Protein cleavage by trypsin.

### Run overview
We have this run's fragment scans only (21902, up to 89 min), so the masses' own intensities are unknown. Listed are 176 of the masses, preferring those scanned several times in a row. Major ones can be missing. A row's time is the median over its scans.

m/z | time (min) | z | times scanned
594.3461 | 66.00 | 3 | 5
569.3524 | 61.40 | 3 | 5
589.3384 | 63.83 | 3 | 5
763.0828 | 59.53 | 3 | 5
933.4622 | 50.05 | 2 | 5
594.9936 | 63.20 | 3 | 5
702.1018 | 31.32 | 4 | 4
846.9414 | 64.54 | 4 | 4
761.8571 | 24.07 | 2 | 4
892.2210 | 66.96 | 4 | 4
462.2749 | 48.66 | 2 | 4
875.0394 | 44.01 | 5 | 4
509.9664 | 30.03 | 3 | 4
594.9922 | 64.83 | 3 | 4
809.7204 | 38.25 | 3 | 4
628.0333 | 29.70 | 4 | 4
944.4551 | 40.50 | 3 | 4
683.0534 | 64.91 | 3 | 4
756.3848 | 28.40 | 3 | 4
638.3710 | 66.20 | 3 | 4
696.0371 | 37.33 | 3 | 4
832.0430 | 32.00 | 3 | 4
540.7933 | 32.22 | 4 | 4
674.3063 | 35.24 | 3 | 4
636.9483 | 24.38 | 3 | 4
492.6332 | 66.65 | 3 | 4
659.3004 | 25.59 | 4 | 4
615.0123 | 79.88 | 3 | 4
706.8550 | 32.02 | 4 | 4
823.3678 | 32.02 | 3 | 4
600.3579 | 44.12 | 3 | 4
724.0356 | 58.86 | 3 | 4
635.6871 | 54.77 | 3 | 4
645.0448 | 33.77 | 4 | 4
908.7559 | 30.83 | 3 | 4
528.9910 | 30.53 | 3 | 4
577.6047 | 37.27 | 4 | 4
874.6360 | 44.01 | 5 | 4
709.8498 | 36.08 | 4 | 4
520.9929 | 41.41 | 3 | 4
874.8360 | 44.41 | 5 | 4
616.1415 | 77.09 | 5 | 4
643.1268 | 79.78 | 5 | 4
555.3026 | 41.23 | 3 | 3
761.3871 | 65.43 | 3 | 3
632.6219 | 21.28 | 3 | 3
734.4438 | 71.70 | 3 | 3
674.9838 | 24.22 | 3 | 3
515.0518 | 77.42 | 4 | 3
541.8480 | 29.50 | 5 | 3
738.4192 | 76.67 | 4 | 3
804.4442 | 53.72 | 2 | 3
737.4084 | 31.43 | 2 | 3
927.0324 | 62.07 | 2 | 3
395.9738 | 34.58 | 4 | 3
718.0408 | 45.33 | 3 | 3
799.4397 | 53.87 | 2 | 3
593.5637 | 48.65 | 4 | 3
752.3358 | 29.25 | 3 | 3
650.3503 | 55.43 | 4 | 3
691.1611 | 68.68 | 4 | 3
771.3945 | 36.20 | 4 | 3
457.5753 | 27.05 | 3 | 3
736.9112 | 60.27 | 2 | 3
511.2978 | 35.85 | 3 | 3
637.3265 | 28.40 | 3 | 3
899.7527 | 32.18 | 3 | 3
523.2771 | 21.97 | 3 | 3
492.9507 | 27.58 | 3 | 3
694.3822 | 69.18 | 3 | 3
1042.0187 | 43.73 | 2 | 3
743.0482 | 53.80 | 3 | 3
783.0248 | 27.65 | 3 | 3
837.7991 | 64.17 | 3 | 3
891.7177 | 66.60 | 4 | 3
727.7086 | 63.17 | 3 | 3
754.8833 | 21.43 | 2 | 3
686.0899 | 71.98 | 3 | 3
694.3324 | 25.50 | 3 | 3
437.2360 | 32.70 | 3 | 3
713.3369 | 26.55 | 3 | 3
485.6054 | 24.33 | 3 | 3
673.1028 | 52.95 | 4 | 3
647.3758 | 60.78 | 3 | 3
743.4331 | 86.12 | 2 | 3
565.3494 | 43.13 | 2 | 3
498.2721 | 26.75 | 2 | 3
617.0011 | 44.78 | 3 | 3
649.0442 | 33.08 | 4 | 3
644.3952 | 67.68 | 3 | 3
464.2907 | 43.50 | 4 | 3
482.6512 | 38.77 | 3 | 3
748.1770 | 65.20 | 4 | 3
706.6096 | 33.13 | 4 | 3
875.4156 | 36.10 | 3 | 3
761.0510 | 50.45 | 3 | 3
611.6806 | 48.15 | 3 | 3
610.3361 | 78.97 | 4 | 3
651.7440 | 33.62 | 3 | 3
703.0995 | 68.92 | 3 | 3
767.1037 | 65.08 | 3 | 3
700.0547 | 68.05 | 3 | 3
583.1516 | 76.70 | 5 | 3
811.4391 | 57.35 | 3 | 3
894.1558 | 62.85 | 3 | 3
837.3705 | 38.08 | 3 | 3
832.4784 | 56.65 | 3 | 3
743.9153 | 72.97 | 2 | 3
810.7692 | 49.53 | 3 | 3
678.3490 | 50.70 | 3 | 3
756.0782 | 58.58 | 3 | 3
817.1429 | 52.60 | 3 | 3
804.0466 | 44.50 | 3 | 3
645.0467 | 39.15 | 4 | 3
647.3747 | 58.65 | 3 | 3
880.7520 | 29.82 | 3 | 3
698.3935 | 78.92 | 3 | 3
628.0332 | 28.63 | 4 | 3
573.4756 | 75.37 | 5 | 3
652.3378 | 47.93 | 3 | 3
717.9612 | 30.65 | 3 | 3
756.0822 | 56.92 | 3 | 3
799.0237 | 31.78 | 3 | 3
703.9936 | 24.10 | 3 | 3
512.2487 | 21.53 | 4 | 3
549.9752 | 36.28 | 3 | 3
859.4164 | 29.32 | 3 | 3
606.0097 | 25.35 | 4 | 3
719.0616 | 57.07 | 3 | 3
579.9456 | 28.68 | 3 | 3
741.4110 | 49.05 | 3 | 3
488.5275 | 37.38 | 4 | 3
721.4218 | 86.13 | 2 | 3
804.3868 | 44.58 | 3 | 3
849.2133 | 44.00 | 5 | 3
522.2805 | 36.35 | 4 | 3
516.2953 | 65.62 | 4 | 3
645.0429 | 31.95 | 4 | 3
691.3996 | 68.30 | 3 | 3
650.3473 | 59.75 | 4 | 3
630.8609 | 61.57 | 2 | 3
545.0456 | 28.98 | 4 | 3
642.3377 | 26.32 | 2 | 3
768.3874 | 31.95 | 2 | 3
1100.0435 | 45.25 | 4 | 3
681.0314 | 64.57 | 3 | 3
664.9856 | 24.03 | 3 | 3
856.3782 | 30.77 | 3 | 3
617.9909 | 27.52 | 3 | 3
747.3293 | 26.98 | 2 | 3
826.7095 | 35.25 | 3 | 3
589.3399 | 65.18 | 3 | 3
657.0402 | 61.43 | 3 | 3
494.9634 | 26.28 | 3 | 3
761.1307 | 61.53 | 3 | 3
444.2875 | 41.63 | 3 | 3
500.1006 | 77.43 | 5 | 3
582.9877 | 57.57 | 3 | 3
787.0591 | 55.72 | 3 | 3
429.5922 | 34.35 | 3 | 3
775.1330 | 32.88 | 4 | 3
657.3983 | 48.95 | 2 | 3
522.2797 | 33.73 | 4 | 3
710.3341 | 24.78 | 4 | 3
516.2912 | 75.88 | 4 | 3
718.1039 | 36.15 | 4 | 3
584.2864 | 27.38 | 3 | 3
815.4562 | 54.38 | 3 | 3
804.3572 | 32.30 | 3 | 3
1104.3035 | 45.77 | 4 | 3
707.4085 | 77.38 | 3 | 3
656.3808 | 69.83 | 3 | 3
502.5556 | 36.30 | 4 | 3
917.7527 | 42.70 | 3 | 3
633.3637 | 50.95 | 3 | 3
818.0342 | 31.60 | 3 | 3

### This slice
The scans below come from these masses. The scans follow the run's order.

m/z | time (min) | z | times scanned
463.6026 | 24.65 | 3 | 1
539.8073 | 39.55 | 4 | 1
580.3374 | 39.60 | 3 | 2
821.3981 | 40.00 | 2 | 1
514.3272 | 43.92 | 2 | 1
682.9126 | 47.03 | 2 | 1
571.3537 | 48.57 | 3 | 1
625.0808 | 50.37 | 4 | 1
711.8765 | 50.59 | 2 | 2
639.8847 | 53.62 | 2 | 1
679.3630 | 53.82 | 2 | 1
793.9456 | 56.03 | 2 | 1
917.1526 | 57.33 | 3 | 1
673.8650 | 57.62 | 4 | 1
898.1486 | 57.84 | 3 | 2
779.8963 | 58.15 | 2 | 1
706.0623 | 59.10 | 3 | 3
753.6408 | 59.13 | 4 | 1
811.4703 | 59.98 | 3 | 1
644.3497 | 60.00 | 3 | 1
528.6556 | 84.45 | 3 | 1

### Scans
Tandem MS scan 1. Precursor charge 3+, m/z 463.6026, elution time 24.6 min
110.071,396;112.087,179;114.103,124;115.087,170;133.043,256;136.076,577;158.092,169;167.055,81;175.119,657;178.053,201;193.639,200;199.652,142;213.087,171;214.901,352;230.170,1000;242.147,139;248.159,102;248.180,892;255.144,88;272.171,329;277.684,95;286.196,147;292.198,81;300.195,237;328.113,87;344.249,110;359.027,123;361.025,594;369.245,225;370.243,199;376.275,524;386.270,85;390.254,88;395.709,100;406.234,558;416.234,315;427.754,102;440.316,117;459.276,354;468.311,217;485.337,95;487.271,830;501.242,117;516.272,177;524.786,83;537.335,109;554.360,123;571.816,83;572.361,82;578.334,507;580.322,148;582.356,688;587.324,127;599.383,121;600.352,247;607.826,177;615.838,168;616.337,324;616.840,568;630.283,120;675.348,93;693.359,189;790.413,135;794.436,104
Fragment matches:
376.275  y(1)
578.334  y(3)
693.359  y(4)
790.413  y(5)
395.709  y(5)++
386.270  b(1)
193.639  b(1)++
485.337  b(2)
599.383  b(3)
300.195  b(3)++
406.234  b(5)++
675.348  y(4)-H2O
468.311  b(2)-NH3
582.356  b(3)-NH3
794.436  b(5)-NH3
328.113  internal PDD
112.087  R-NH3 immonium
230.170  intact tag
Proposed peptide: [TMT6plex]-RVNPDDSK[TMT6plex]
ID confidence: almost certain, 99%

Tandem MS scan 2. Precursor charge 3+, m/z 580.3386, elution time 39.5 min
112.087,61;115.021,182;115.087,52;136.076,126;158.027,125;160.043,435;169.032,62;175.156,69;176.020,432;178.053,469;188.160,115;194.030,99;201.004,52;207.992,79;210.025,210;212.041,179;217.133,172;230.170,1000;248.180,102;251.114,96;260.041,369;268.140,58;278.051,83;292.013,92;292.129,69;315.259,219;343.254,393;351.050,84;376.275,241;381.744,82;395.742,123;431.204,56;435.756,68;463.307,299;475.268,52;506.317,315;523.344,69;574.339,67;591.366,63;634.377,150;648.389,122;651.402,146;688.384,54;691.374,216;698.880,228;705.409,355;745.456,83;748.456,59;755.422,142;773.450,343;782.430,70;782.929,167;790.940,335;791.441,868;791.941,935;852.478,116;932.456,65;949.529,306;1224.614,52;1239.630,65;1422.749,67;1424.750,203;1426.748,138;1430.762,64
Fragment matches:
376.275  y(1)
463.307  y(2)
591.366  y(3)
648.389  y(4)
705.409  y(5)
852.478  y(6)
949.529  y(7)
475.268  y(7)++
698.880  y(10)++
343.254  b(1)
506.317  b(2)
634.377  b(3)
395.742  b(4)++
688.384  y(5)-NH3
773.450  b(4)-NH3
435.756  b(5)-NH3++
315.259  a(1)
574.339  p-H2O+++
112.087  R-NH3 immonium
136.076  Y immonium
230.170  intact tag
Proposed peptide: [TMT6plex]-IYQRPFGGQSK[TMT6plex]
ID confidence: almost certain, 99%

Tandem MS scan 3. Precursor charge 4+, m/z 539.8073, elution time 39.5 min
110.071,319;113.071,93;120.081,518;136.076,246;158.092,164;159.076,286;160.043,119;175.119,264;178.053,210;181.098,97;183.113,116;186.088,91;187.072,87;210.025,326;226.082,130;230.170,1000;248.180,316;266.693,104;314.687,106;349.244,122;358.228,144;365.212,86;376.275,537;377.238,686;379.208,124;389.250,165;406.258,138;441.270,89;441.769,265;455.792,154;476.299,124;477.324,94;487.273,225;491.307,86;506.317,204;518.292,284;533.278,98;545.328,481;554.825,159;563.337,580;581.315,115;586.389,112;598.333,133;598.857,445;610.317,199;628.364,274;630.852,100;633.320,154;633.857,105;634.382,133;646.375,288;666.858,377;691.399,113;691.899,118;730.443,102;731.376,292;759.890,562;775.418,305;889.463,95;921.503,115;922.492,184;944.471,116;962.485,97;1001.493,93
Fragment matches:
376.275  y(1)
266.693  y(2)++
406.258  y(5)++
455.792  y(6)++
506.317  y(7)++
563.337  y(8)++
598.857  y(9)++
691.399  y(11)++
377.238  b(1)
545.328  b(3)
646.375  b(4)
775.418  b(5)
889.463  b(6)
586.389  y(3)-NH3
554.825  y(8)-NH3++
628.364  b(4)-H2O
349.244  a(1)
158.092  internal NA-CO
186.088  internal NA
379.208  internal VAHA
110.071  H immonium
120.081  F immonium
230.170  intact tag
691.899  y(11)++ isotope
Proposed peptide: [TMT6plex]-FPATENAANTVAHARK[TMT6plex]
ID confidence: almost certain, 99%

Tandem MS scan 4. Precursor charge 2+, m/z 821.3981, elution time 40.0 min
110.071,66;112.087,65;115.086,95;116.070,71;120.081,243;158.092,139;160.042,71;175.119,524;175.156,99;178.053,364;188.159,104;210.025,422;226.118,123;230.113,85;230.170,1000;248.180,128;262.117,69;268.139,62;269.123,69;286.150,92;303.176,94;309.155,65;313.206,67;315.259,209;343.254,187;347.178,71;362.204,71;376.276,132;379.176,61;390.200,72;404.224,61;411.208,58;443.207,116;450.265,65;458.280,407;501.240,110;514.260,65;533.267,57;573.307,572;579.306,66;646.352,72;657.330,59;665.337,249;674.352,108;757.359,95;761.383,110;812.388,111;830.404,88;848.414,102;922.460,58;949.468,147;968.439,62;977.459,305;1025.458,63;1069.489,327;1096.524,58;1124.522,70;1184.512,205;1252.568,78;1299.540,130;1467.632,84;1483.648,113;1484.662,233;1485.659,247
Fragment matches:
175.119  y(1)
303.176  y(2)
404.224  y(3)
665.337  y(5)
968.439  y(8)
1069.489  y(9)
1184.512  y(10)
1299.540  y(11)
343.254  b(1)
458.280  b(2)
573.307  b(3)
674.352  b(4)
761.383  b(5)
848.414  b(6)
977.459  b(7)
1124.522  b(8)
158.092  y(1)-NH3
286.150  y(2)-NH3
501.240  y(4)-NH3
830.404  b(6)-H2O
315.259  a(1)
949.468  a(7)
812.388  p-H2O++
230.113  internal TQ
262.117  internal FN
112.087  R-NH3 immonium
120.081  F immonium
230.170  intact tag
Proposed peptide: [TMT6plex]-LDDTSSEFNTQR
ID confidence: almost certain, 99%

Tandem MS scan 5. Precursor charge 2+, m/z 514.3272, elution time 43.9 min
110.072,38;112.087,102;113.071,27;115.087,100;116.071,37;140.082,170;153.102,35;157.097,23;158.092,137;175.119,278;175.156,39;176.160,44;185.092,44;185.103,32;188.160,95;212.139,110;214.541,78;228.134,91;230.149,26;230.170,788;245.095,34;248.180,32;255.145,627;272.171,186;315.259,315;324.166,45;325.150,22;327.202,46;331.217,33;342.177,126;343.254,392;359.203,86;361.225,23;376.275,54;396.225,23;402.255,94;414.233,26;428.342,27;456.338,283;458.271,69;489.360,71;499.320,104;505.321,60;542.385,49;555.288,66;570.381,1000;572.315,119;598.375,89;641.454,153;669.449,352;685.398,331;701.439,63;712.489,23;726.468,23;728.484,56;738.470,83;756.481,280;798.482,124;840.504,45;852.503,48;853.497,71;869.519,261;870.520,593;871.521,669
Fragment matches:
175.119  y(1)
272.171  y(2)
359.203  y(3)
458.271  y(4)
572.315  y(5)
685.398  y(6)
343.254  b(1)
456.338  b(2)
570.381  b(3)
669.449  b(4)
756.481  b(5)
158.092  y(1)-NH3
255.145  y(2)-NH3
342.177  y(3)-NH3
555.288  y(5)-NH3
738.470  b(5)-H2O
315.259  a(1)
428.342  a(2)
542.385  a(3)
641.454  a(4)
728.484  a(5)
505.321  p-H2O++
157.097  internal SP-CO
185.092  internal SP
228.134  internal LN
327.202  internal LNV
414.233  internal LNVS
112.087  R-NH3 immonium
230.170  intact tag
Proposed peptide: [TMT6plex]-ILNVSPR
ID confidence: almost certain, 99%

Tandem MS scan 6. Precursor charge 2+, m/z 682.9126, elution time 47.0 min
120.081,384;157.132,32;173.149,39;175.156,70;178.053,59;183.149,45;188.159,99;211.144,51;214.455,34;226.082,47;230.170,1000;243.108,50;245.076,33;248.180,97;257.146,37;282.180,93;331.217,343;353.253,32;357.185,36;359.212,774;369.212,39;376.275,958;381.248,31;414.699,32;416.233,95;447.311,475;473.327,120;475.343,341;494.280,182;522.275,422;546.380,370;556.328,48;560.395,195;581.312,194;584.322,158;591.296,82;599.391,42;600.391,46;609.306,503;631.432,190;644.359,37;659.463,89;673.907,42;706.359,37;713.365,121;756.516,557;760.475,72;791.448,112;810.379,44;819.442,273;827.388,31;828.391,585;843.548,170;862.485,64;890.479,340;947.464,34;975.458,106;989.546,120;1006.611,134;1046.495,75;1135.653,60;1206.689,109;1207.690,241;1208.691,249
Fragment matches:
376.275  y(1)
475.343  y(2)
546.380  y(3)
659.463  y(4)
756.516  y(5)
843.548  y(6)
1006.611  y(7)
359.212  b(1)
522.275  b(2)
609.306  b(3)
706.359  b(4)
819.442  b(5)
890.479  b(6)
989.546  b(7)
591.296  b(3)-H2O
331.217  a(1)
494.280  a(2)
581.312  a(3)
791.448  a(5)
862.485  a(6)
673.907  p-H2O++
183.149  internal PL-CO
211.144  internal PL
282.180  internal PLA
369.212  internal SPLA
381.248  internal PLAV
230.170  intact tag
Proposed peptide: [TMT6plex]-EYSPLAVK[TMT6plex]
ID confidence: almost certain, 99%
Probable co-eluting peptide: [TMT6plex]-EGPAEDFANQEAIAK[TMT6plex], 3+, precursor 683.36. Ions: b(2) 416.233, y(2) 447.311, y(3) 560.395, b(4) 584.322, y(4) 631.432, b(5) 713.365, y(5) 760.475, b(6) 828.391, b(7) 975.458, b(8) 1046.495

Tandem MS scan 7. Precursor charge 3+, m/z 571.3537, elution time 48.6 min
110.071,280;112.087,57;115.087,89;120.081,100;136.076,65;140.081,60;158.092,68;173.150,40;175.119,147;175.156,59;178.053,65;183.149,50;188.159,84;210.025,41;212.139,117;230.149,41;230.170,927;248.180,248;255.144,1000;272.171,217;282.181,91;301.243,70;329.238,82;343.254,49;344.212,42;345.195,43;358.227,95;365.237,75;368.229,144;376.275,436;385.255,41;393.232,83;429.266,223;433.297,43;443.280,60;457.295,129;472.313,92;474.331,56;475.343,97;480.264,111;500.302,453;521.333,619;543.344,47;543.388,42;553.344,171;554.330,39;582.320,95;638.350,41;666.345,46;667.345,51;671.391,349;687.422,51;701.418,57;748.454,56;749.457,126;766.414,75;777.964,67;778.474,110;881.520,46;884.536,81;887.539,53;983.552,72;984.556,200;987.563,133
Fragment matches:
376.275  y(1)
521.333  y(7)++
329.238  b(1)
443.280  b(3)
671.391  b(5)
881.520  b(7)
701.418  y(4)-NH3
301.243  a(1)
112.087  R-NH3 immonium
230.170  intact tag
Proposed peptide: [TMT6plex]-VGGIDPLIGREK[TMT6plex]
ID confidence: highly likely, 90%

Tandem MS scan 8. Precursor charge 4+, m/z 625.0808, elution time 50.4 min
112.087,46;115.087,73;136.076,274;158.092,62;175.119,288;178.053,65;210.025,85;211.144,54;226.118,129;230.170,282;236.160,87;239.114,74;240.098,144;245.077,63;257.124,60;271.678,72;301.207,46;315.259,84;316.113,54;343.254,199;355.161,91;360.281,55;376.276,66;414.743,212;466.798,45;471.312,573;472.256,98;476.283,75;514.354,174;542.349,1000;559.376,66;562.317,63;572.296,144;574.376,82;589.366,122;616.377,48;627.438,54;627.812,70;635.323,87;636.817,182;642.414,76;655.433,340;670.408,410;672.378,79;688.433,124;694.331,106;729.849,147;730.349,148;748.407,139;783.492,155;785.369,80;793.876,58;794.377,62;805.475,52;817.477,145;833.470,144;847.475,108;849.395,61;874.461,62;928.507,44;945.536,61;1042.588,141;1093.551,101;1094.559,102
Fragment matches:
175.119  y(1)
672.378  y(6)
414.743  y(7)++
472.256  y(8)++
572.296  y(10)++
636.817  y(11)++
694.331  y(12)++
729.849  y(13)++
793.876  y(14)++
343.254  b(1)
471.312  b(2)
542.349  b(3)
655.433  b(4)
783.492  b(5)
158.092  y(1)-NH3
627.812  y(11)-H2O++
785.369  y(14)-NH3++
849.395  y(15)-NH3++
315.259  a(1)
514.354  a(3)
627.438  a(4)
245.077  internal DE
257.124  internal QQ
316.113  internal ADE
112.087  R-NH3 immonium
230.170  intact tag
730.349  y(13)++ isotope
794.377  y(14)++ isotope
Proposed peptide: [TMT6plex]-IQALQQQADEAEDRAQGLQR
ID confidence: almost certain, 99%

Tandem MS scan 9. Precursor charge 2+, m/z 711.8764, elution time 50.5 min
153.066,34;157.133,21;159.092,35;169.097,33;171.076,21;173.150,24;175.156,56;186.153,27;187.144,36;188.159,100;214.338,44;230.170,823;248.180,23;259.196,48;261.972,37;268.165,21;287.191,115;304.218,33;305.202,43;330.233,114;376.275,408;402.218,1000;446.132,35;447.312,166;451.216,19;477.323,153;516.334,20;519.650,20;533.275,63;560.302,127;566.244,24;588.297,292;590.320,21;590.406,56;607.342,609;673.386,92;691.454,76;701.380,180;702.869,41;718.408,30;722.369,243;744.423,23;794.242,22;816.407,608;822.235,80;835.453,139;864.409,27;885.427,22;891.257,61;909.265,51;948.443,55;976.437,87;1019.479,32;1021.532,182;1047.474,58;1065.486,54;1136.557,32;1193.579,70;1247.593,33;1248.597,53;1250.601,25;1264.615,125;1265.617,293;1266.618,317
Fragment matches:
376.275  y(1)
447.312  y(2)
607.342  y(3)
722.369  y(4)
835.453  y(5)
1021.532  y(6)
1136.557  y(7)
287.191  b(1)
402.218  b(2)
588.297  b(3)
701.380  b(4)
816.407  b(5)
976.437  b(6)
1047.474  b(7)
590.320  y(3)-NH3
259.196  a(1)
560.302  a(3)
673.386  a(4)
948.443  a(6)
1019.479  a(7)
702.869  p-H2O++
159.092  W immonium
230.170  intact tag
Proposed peptide: [TMT6plex]-GDWLDC[Carbamidomethyl]AK[TMT6plex]
ID confidence: almost certain, 99%

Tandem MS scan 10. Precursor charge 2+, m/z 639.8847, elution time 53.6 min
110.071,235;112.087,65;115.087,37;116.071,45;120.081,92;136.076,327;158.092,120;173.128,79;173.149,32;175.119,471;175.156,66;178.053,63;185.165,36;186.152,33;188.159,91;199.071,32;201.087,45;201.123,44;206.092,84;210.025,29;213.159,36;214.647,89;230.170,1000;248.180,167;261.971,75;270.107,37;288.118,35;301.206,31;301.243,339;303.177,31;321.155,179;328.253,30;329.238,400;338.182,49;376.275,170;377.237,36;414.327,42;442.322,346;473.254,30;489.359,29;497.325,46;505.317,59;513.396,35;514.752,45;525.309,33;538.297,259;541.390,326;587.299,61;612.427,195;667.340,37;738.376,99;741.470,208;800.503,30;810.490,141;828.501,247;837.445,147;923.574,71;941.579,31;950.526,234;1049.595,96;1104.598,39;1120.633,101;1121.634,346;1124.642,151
Fragment matches:
175.119  y(1)
338.182  y(2)
538.297  y(4)
667.340  y(5)
738.376  y(6)
837.445  y(7)
950.526  y(8)
329.238  b(1)
442.322  b(2)
541.390  b(3)
612.427  b(4)
741.470  b(5)
828.501  b(6)
941.579  b(7)
158.092  y(1)-NH3
321.155  y(2)-NH3
810.490  b(6)-H2O
923.574  b(7)-H2O
301.243  a(1)
414.327  a(2)
513.396  a(3)
800.503  a(6)
173.128  internal SL-CO
185.165  internal LV-CO
201.087  internal AE
201.123  internal SL
213.159  internal LV
270.107  internal AES-H2O
288.118  internal AES
112.087  R-NH3 immonium
136.076  Y immonium
230.170  intact tag
Proposed peptide: [TMT6plex]-VLVAESLYR
ID confidence: almost certain, 99%

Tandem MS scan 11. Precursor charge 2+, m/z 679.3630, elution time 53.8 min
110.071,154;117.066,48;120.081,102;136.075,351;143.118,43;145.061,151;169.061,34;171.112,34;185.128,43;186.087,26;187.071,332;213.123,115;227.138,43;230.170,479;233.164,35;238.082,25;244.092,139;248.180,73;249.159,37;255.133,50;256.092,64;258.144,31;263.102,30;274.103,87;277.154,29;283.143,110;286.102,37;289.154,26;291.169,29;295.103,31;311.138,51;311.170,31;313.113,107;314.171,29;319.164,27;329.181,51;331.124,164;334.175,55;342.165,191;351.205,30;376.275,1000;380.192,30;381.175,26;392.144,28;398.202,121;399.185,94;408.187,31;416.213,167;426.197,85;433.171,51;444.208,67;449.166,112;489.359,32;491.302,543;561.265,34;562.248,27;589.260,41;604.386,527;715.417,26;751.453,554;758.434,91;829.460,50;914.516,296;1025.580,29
Fragment matches:
376.275  y(1)
491.302  y(2)
604.386  y(3)
751.453  y(4)
914.516  y(5)
145.061  b(2)
274.103  b(3)
331.124  b(4)
444.208  b(5)
256.092  b(3)-H2O
313.113  b(4)-H2O
426.197  b(5)-H2O
589.260  b(6)-H2O
117.066  a(2)
416.213  a(5)
143.118  internal GL-CO
169.061  internal GE-H2O
171.112  internal GL
187.071  internal GE
244.092  internal GEG
249.159  internal LY-CO
277.154  internal LY
283.143  internal YF-CO
311.138  internal YF
334.175  internal GLY
120.081  F immonium
136.075  Y immonium
230.170  intact tag
Proposed peptide: SGEGLYFIDK[TMT6plex]
ID confidence: almost certain, 99%

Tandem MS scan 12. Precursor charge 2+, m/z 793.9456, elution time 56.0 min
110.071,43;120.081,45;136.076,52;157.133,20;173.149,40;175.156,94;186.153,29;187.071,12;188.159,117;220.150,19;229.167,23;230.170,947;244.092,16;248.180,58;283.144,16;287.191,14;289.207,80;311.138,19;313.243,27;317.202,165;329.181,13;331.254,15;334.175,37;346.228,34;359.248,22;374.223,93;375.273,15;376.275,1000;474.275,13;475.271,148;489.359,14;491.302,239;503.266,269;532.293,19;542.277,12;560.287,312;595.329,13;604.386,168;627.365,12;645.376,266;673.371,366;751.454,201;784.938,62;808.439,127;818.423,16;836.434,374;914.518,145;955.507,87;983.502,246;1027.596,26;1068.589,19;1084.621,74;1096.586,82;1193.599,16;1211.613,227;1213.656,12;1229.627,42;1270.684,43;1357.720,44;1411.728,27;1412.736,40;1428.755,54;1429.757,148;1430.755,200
Compared with scan 11, the neutral mass is about 229.17 Da heavier. Shared peaks include scan 11's y(1), y(2), y(3), y(4) and y(5). Moved by the same mass: scan 11's b(2) to 374.223, b(3) to 503.266, b(4) to 560.287, b(5) to 673.371.
Fragment matches:
376.275  y(1)
491.302  y(2)
604.386  y(3)
751.454  y(4)
914.518  y(5)
1027.596  y(6)
1084.621  y(7)
1213.656  y(8)
1270.684  y(9)
317.202  b(1)
374.223  b(2)
503.266  b(3)
560.287  b(4)
673.371  b(5)
836.434  b(6)
983.502  b(7)
1096.586  b(8)
1211.613  b(9)
359.248  y(1)-NH3
474.275  y(2)-NH3
542.277  b(4)-H2O
818.423  b(6)-H2O
1193.599  b(9)-H2O
289.207  a(1)
346.228  a(2)
475.271  a(3)
532.293  a(4)
645.376  a(5)
808.439  a(6)
955.507  a(7)
1068.589  a(8)
784.938  p-H2O++
187.071  internal GE
244.092  internal GEG
283.144  internal YF-CO
311.138  internal YF
334.175  internal GLY
120.081  F immonium
136.076  Y immonium
230.170  intact tag
Proposed peptide: [TMT6plex]-SGEGLYFIDK[TMT6plex]
ID confidence: almost certain, 99%

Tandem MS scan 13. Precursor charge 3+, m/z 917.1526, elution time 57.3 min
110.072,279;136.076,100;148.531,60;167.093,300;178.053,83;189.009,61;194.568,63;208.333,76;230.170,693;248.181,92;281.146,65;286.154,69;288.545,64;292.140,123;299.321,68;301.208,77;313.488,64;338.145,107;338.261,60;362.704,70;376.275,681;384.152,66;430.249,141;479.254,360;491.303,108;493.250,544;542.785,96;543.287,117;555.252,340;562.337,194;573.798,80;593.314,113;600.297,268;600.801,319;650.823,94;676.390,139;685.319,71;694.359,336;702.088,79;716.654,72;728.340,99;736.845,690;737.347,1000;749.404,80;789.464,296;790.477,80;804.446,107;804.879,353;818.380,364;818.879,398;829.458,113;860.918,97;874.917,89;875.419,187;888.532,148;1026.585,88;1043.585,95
Fragment matches:
376.275  y(1)
491.303  y(2)
562.337  y(3)
676.390  y(4)
789.464  y(5)
888.532  y(6)
301.208  b(1)
430.249  b(2)
593.314  b(3)
694.359  b(4)
493.250  b(6)++
542.785  b(7)++
600.297  b(8)++
650.823  b(9)++
736.845  b(11)++
818.380  b(12)++
874.917  b(13)++
292.140  internal PH[Carbamidomethyl]
110.072  H immonium
136.076  Y immonium
230.170  intact tag
543.287  b(7)++ isotope
600.801  b(8)++ isotope
737.347  b(11)++ isotope
818.879  b(12)++ isotope
Proposed peptide: [TMT6plex]-AEYTPH[Carbamidomethyl]VDTGDYIIVLNADK[TMT6plex]
ID confidence: more likely than not, 75%

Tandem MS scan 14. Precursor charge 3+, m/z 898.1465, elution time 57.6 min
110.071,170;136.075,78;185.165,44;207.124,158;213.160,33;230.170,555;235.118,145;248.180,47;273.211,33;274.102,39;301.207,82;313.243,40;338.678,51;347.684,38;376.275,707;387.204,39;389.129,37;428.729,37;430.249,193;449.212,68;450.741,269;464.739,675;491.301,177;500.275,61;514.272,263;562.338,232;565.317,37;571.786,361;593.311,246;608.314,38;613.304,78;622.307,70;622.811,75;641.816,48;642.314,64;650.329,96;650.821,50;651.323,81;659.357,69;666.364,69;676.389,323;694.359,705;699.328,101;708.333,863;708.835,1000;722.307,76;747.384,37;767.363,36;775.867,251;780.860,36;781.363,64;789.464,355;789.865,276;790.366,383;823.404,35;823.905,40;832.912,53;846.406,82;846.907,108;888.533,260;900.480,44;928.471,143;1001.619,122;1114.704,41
Fragment matches:
376.275  y(1)
491.301  y(2)
562.338  y(3)
789.464  y(5)
888.533  y(6)
1001.619  y(7)
1114.704  y(8)
301.207  b(1)
430.249  b(2)
593.311  b(3)
694.359  b(4)
928.471  b(6)
464.739  b(6)++
514.272  b(7)++
571.786  b(8)++
622.307  b(9)++
650.821  b(10)++
708.333  b(11)++
789.865  b(12)++
846.406  b(13)++
659.357  y(4)-NH3
613.304  b(9)-H2O++
641.816  b(10)-H2O++
699.328  b(11)-H2O++
780.860  b(12)-H2O++
273.211  a(1)
565.317  a(3)
666.364  a(4)
900.480  a(6)
185.165  internal IV-CO
207.124  internal PH-CO
213.160  internal IV
235.118  internal PH
274.102  internal DTG
389.129  internal DTGD
449.212  internal PHVD
110.071  H immonium
136.075  Y immonium
230.170  intact tag
622.811  b(9)++ isotope
642.314  b(10)-H2O++ isotope
708.835  b(11)++ isotope
781.363  b(12)-H2O++ isotope
790.366  b(12)++ isotope
846.907  b(13)++ isotope
Proposed peptide: [TMT6plex]-AEYTPHVDTGDYIIVLNADK[TMT6plex]
ID confidence: almost certain, 99%

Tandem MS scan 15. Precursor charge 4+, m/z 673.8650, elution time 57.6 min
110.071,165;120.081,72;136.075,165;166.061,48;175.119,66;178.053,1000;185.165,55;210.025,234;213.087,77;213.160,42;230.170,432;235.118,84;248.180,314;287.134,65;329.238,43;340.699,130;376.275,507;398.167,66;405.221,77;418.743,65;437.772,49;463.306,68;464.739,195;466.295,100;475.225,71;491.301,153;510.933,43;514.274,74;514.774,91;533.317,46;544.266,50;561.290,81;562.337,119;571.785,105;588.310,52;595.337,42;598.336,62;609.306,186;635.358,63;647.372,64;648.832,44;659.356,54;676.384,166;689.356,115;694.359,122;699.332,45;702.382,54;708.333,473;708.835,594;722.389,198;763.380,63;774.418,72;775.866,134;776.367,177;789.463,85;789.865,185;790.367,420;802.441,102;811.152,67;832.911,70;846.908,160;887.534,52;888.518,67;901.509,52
The same neutral mass as scan 14, at another charge and at about the same time. Shared peaks include that scan's b(7)++, b(8)++, b(11)++, b(12)++, y(1), y(2), y(3) and y(5).
Fragment matches:
376.275  y(1)
491.301  y(2)
562.337  y(3)
676.384  y(4)
789.463  y(5)
694.359  b(4)
464.739  b(6)++
514.274  b(7)++
571.785  b(8)++
708.333  b(11)++
789.865  b(12)++
659.356  y(4)-NH3
699.332  b(11)-H2O++
110.071  H immonium
136.075  Y immonium
230.170  intact tag
514.774  b(7)++ isotope
708.835  b(11)++ isotope
Proposed peptide: [TMT6plex]-AEYTPHVDTGDYIIVLNADK[TMT6plex]
ID confidence: highly likely, 90%

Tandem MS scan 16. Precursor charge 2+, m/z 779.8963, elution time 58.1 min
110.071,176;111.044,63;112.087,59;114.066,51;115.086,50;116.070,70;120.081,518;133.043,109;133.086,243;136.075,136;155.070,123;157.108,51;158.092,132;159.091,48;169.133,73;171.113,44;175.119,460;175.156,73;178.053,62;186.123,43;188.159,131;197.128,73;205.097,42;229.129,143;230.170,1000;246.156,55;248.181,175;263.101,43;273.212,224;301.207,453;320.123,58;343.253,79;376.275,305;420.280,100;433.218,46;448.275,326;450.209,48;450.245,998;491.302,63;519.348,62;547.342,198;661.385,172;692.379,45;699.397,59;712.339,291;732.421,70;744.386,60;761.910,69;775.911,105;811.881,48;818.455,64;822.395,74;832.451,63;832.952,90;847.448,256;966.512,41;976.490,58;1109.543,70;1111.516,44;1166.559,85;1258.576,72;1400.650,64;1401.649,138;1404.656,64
Fragment matches:
175.119  y(1)
246.156  y(2)
450.245  y(4)
712.339  y(6)
1111.516  y(10)
1258.576  y(11)
301.207  b(1)
448.275  b(2)
547.342  b(3)
661.385  b(4)
732.421  b(5)
847.448  b(6)
1109.543  b(8)
1166.559  b(9)
157.108  y(1)-H2O
158.092  y(1)-NH3
229.129  y(2)-NH3
433.218  y(4)-NH3
273.212  a(1)
420.280  a(2)
519.348  a(3)
205.097  internal GF
263.101  internal DF
320.123  internal FDG
112.087  R-NH3 immonium
120.081  F immonium
230.170  intact tag
Proposed peptide: [TMT6plex]-AFVNADFDGFAR
ID confidence: almost certain, 99%

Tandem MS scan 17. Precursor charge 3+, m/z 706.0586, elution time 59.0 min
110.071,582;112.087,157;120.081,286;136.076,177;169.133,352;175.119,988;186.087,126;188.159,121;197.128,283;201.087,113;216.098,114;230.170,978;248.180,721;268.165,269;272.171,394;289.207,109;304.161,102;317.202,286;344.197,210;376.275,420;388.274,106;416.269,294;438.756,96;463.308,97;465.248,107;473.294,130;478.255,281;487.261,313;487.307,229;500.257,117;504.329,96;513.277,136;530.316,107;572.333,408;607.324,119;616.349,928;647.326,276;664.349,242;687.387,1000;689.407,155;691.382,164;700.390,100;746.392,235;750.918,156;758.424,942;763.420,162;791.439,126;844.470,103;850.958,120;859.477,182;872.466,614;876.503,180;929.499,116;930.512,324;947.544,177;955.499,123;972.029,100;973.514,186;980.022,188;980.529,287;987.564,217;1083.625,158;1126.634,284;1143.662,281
Fragment matches:
175.119  y(1)
304.161  y(2)
664.349  y(5)
763.420  y(6)
876.503  y(7)
438.756  y(7)++
947.544  y(8)
1143.662  y(10)
572.333  y(10)++
750.918  y(14)++
850.958  y(16)++
317.202  b(1)
416.269  b(2)
487.307  b(3)
616.349  b(4)
687.387  b(5)
758.424  b(6)
872.466  b(7)
973.514  b(8)
500.257  y(4)-NH3
647.326  y(5)-NH3
746.392  y(6)-NH3
859.477  y(7)-NH3
930.512  y(8)-NH3
1126.634  y(10)-NH3
955.499  b(8)-H2O
289.207  a(1)
388.274  a(2)
844.470  a(7)
700.390  p-NH3+++
169.133  internal PV-CO
186.087  internal AN
197.128  internal PV
201.087  internal AE
216.098  internal NT
268.165  internal PVA
112.087  R-NH3 immonium
120.081  F immonium
230.170  intact tag
Proposed peptide: [TMT6plex]-SVAEAANTPVALVFGRER
ID confidence: almost certain, 99%

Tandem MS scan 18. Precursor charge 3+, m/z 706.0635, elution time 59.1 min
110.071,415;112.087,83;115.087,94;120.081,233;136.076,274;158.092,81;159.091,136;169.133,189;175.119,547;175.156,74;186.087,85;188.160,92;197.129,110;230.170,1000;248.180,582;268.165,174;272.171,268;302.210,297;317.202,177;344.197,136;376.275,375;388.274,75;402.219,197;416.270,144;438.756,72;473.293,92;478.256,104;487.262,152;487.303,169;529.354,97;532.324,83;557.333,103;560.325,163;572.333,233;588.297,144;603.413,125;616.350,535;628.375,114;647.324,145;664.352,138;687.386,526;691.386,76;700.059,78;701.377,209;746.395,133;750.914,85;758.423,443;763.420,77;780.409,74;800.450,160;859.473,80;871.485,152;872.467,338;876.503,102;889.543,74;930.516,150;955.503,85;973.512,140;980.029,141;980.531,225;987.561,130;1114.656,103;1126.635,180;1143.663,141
Same precursor as scan 17 and at about the same time. Shared peaks include scan 17's y(1), y(5), y(6), y(7), y(7)++, y(10), y(10)++ and y(14)++.
Fragment matches:
175.119  y(1)
664.352  y(5)
763.420  y(6)
876.503  y(7)
438.756  y(7)++
1143.663  y(10)
572.333  y(10)++
750.914  y(14)++
317.202  b(1)
416.270  b(2)
487.303  b(3)
616.350  b(4)
687.386  b(5)
758.423  b(6)
872.467  b(7)
973.512  b(8)
158.092  y(1)-NH3
647.324  y(5)-NH3
746.395  y(6)-NH3
859.473  y(7)-NH3
930.516  y(8)-NH3
1126.635  y(10)-NH3
955.503  b(8)-H2O
388.274  a(2)
700.059  p-H2O+++
169.133  internal PV-CO
186.087  internal AN
197.129  internal PV
268.165  internal PVA
112.087  R-NH3 immonium
120.081  F immonium
230.170  intact tag
Proposed peptide: [TMT6plex]-SVAEAANTPVALVFGRER
ID confidence: almost certain, 99%

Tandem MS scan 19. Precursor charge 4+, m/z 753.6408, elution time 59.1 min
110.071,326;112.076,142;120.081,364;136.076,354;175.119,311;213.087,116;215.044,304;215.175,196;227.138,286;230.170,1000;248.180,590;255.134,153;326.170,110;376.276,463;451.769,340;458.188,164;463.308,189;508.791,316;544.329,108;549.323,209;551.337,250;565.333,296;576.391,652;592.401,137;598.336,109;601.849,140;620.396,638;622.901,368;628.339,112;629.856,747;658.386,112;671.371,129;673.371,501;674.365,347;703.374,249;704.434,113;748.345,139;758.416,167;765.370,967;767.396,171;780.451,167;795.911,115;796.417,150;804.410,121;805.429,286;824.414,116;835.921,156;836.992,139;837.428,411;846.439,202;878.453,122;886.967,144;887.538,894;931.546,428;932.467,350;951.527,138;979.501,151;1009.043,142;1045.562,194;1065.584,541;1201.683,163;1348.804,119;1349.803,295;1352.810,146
Fragment matches:
175.119  y(1)
765.370  y(6)
878.453  y(7)
979.501  y(8)
451.769  b(4)++
508.791  b(5)++
565.333  b(6)++
629.856  b(7)++
703.374  b(8)++
767.396  b(9)++
795.911  b(10)++
846.439  b(11)++
748.345  y(6)-NH3
837.428  b(11)-H2O++
886.967  b(12)-H2O++
120.081  F immonium
230.170  intact tag
796.417  b(10)++ isotope
Proposed peptide: [TMT6plex]-AK[TMT6plex]EDNIEM[Oxidation]QGTVLETLPNTMFR
ID confidence: highly likely, 90%

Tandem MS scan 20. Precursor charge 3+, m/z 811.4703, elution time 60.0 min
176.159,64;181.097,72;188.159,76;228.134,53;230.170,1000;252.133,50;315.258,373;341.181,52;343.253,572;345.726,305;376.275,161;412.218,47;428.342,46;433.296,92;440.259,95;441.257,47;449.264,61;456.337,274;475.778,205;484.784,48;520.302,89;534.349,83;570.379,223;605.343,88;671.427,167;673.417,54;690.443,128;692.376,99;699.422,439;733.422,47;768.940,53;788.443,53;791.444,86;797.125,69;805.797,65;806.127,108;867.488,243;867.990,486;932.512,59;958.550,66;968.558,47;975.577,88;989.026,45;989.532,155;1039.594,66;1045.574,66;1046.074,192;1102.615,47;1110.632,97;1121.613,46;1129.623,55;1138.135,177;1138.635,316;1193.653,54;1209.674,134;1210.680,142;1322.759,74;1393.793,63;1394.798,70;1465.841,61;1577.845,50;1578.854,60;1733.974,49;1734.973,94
Fragment matches:
376.275  y(1)
433.296  y(2)
534.349  y(3)
690.443  y(4)
345.726  y(4)++
975.577  y(7)
1138.635  y(8)
1209.674  y(9)
605.343  y(9)++
1322.759  y(10)
1393.793  y(11)
1733.974  y(15)
867.488  y(15)++
989.026  y(17)++
1045.574  y(18)++
343.253  b(1)
456.337  b(2)
570.379  b(3)
699.422  b(4)
968.558  b(7)
1039.594  b(8)
1110.632  b(9)
673.417  y(4)-NH3
788.443  y(5)-NH3
958.550  y(7)-NH3
1121.613  y(8)-NH3
315.258  a(1)
428.342  a(2)
671.427  a(4)
805.797  p-NH3+++
228.134  internal IN
341.181  internal PTAA
412.218  internal PTAAA
230.170  intact tag
806.127  p-NH3+++ isotope
867.990  y(15)++ isotope
1210.680  y(9) isotope
1394.798  y(11) isotope
1734.973  y(15) isotope
Proposed peptide: [TMT6plex]-IINEPTAAAIAYGLDRTGK[TMT6plex]
ID confidence: almost certain, 99%

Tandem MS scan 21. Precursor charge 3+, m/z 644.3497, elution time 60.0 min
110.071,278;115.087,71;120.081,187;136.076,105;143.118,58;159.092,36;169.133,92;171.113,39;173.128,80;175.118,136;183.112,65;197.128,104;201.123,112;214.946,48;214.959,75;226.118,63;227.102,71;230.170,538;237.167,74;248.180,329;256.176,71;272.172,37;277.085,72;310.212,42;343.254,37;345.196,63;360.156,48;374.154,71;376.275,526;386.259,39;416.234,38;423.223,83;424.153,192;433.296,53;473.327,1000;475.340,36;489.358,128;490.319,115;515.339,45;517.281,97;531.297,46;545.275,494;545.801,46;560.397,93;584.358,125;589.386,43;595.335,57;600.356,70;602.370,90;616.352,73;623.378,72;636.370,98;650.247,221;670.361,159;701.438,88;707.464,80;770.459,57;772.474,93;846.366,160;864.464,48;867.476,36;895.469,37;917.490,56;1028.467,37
Fragment matches:
376.275  y(1)
473.327  y(2)
237.167  y(2)++
602.370  y(3)
701.438  y(4)
772.474  y(5)
595.335  y(14)+++
277.085  b(2)
424.153  b(3)
650.247  b(5)
846.366  b(7)
584.358  y(3)-H2O
360.156  b(3)-CH4SO
1028.467  b(9)-H2O
310.212  internal PVI
423.223  internal PEPV
120.081  F immonium
230.170  intact tag
Proposed peptide: M[Oxidation]EFPEPVISIAVEPK[TMT6plex]
ID confidence: almost certain, 99%

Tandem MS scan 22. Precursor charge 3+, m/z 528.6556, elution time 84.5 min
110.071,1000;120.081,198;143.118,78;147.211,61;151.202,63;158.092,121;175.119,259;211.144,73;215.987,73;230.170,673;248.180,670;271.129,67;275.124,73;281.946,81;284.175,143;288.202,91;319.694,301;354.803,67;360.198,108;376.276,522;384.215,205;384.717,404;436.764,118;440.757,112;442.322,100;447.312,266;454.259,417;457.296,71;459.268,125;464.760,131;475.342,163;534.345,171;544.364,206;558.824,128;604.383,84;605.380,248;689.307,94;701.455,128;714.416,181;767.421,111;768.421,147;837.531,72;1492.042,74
Fragment matches:
376.276  y(1)
447.312  y(2)
534.345  y(3)
605.380  y(4)
454.259  b(2)
284.175  b(3)++
319.694  b(4)++
767.421  b(5)
384.215  b(5)++
440.757  b(6)++
110.071  H immonium
230.170  intact tag
Proposed peptide: [TMT6plex]-SHLAELVASAK[TMT6plex]
ID confidence: almost certain, 99%

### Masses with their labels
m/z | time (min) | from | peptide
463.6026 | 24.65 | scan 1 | [TMT6plex]-RVNPDDSK[TMT6plex]
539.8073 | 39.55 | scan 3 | [TMT6plex]-FPATENAANTVAHARK[TMT6plex]
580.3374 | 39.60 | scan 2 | [TMT6plex]-IYQRPFGGQSK[TMT6plex]
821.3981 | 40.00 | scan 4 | [TMT6plex]-LDDTSSEFNTQR
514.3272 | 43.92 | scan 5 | [TMT6plex]-ILNVSPR
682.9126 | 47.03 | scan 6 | [TMT6plex]-EYSPLAVK[TMT6plex]
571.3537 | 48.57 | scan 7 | [TMT6plex]-VGGIDPLIGREK[TMT6plex]
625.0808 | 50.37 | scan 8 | [TMT6plex]-IQALQQQADEAEDRAQGLQR
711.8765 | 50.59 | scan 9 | [TMT6plex]-GDWLDC[Carbamidomethyl]AK[TMT6plex]
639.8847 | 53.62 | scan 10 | [TMT6plex]-VLVAESLYR
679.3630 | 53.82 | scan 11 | SGEGLYFIDK[TMT6plex]
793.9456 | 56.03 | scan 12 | [TMT6plex]-SGEGLYFIDK[TMT6plex]
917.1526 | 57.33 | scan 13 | [TMT6plex]-AEYTPH[Carbamidomethyl]VDTGDYIIVLNADK[TMT6plex] (uncertain)
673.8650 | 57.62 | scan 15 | [TMT6plex]-AEYTPHVDTGDYIIVLNADK[TMT6plex]
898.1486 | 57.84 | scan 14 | [TMT6plex]-AEYTPHVDTGDYIIVLNADK[TMT6plex]
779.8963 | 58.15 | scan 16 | [TMT6plex]-AFVNADFDGFAR
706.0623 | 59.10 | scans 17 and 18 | [TMT6plex]-SVAEAANTPVALVFGRER
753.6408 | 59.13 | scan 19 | [TMT6plex]-AK[TMT6plex]EDNIEM[Oxidation]QGTVLETLPNTMFR
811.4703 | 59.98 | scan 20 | [TMT6plex]-IINEPTAAAIAYGLDRTGK[TMT6plex]
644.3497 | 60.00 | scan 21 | M[Oxidation]EFPEPVISIAVEPK[TMT6plex]
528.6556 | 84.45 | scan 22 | [TMT6plex]-SHLAELVASAK[TMT6plex]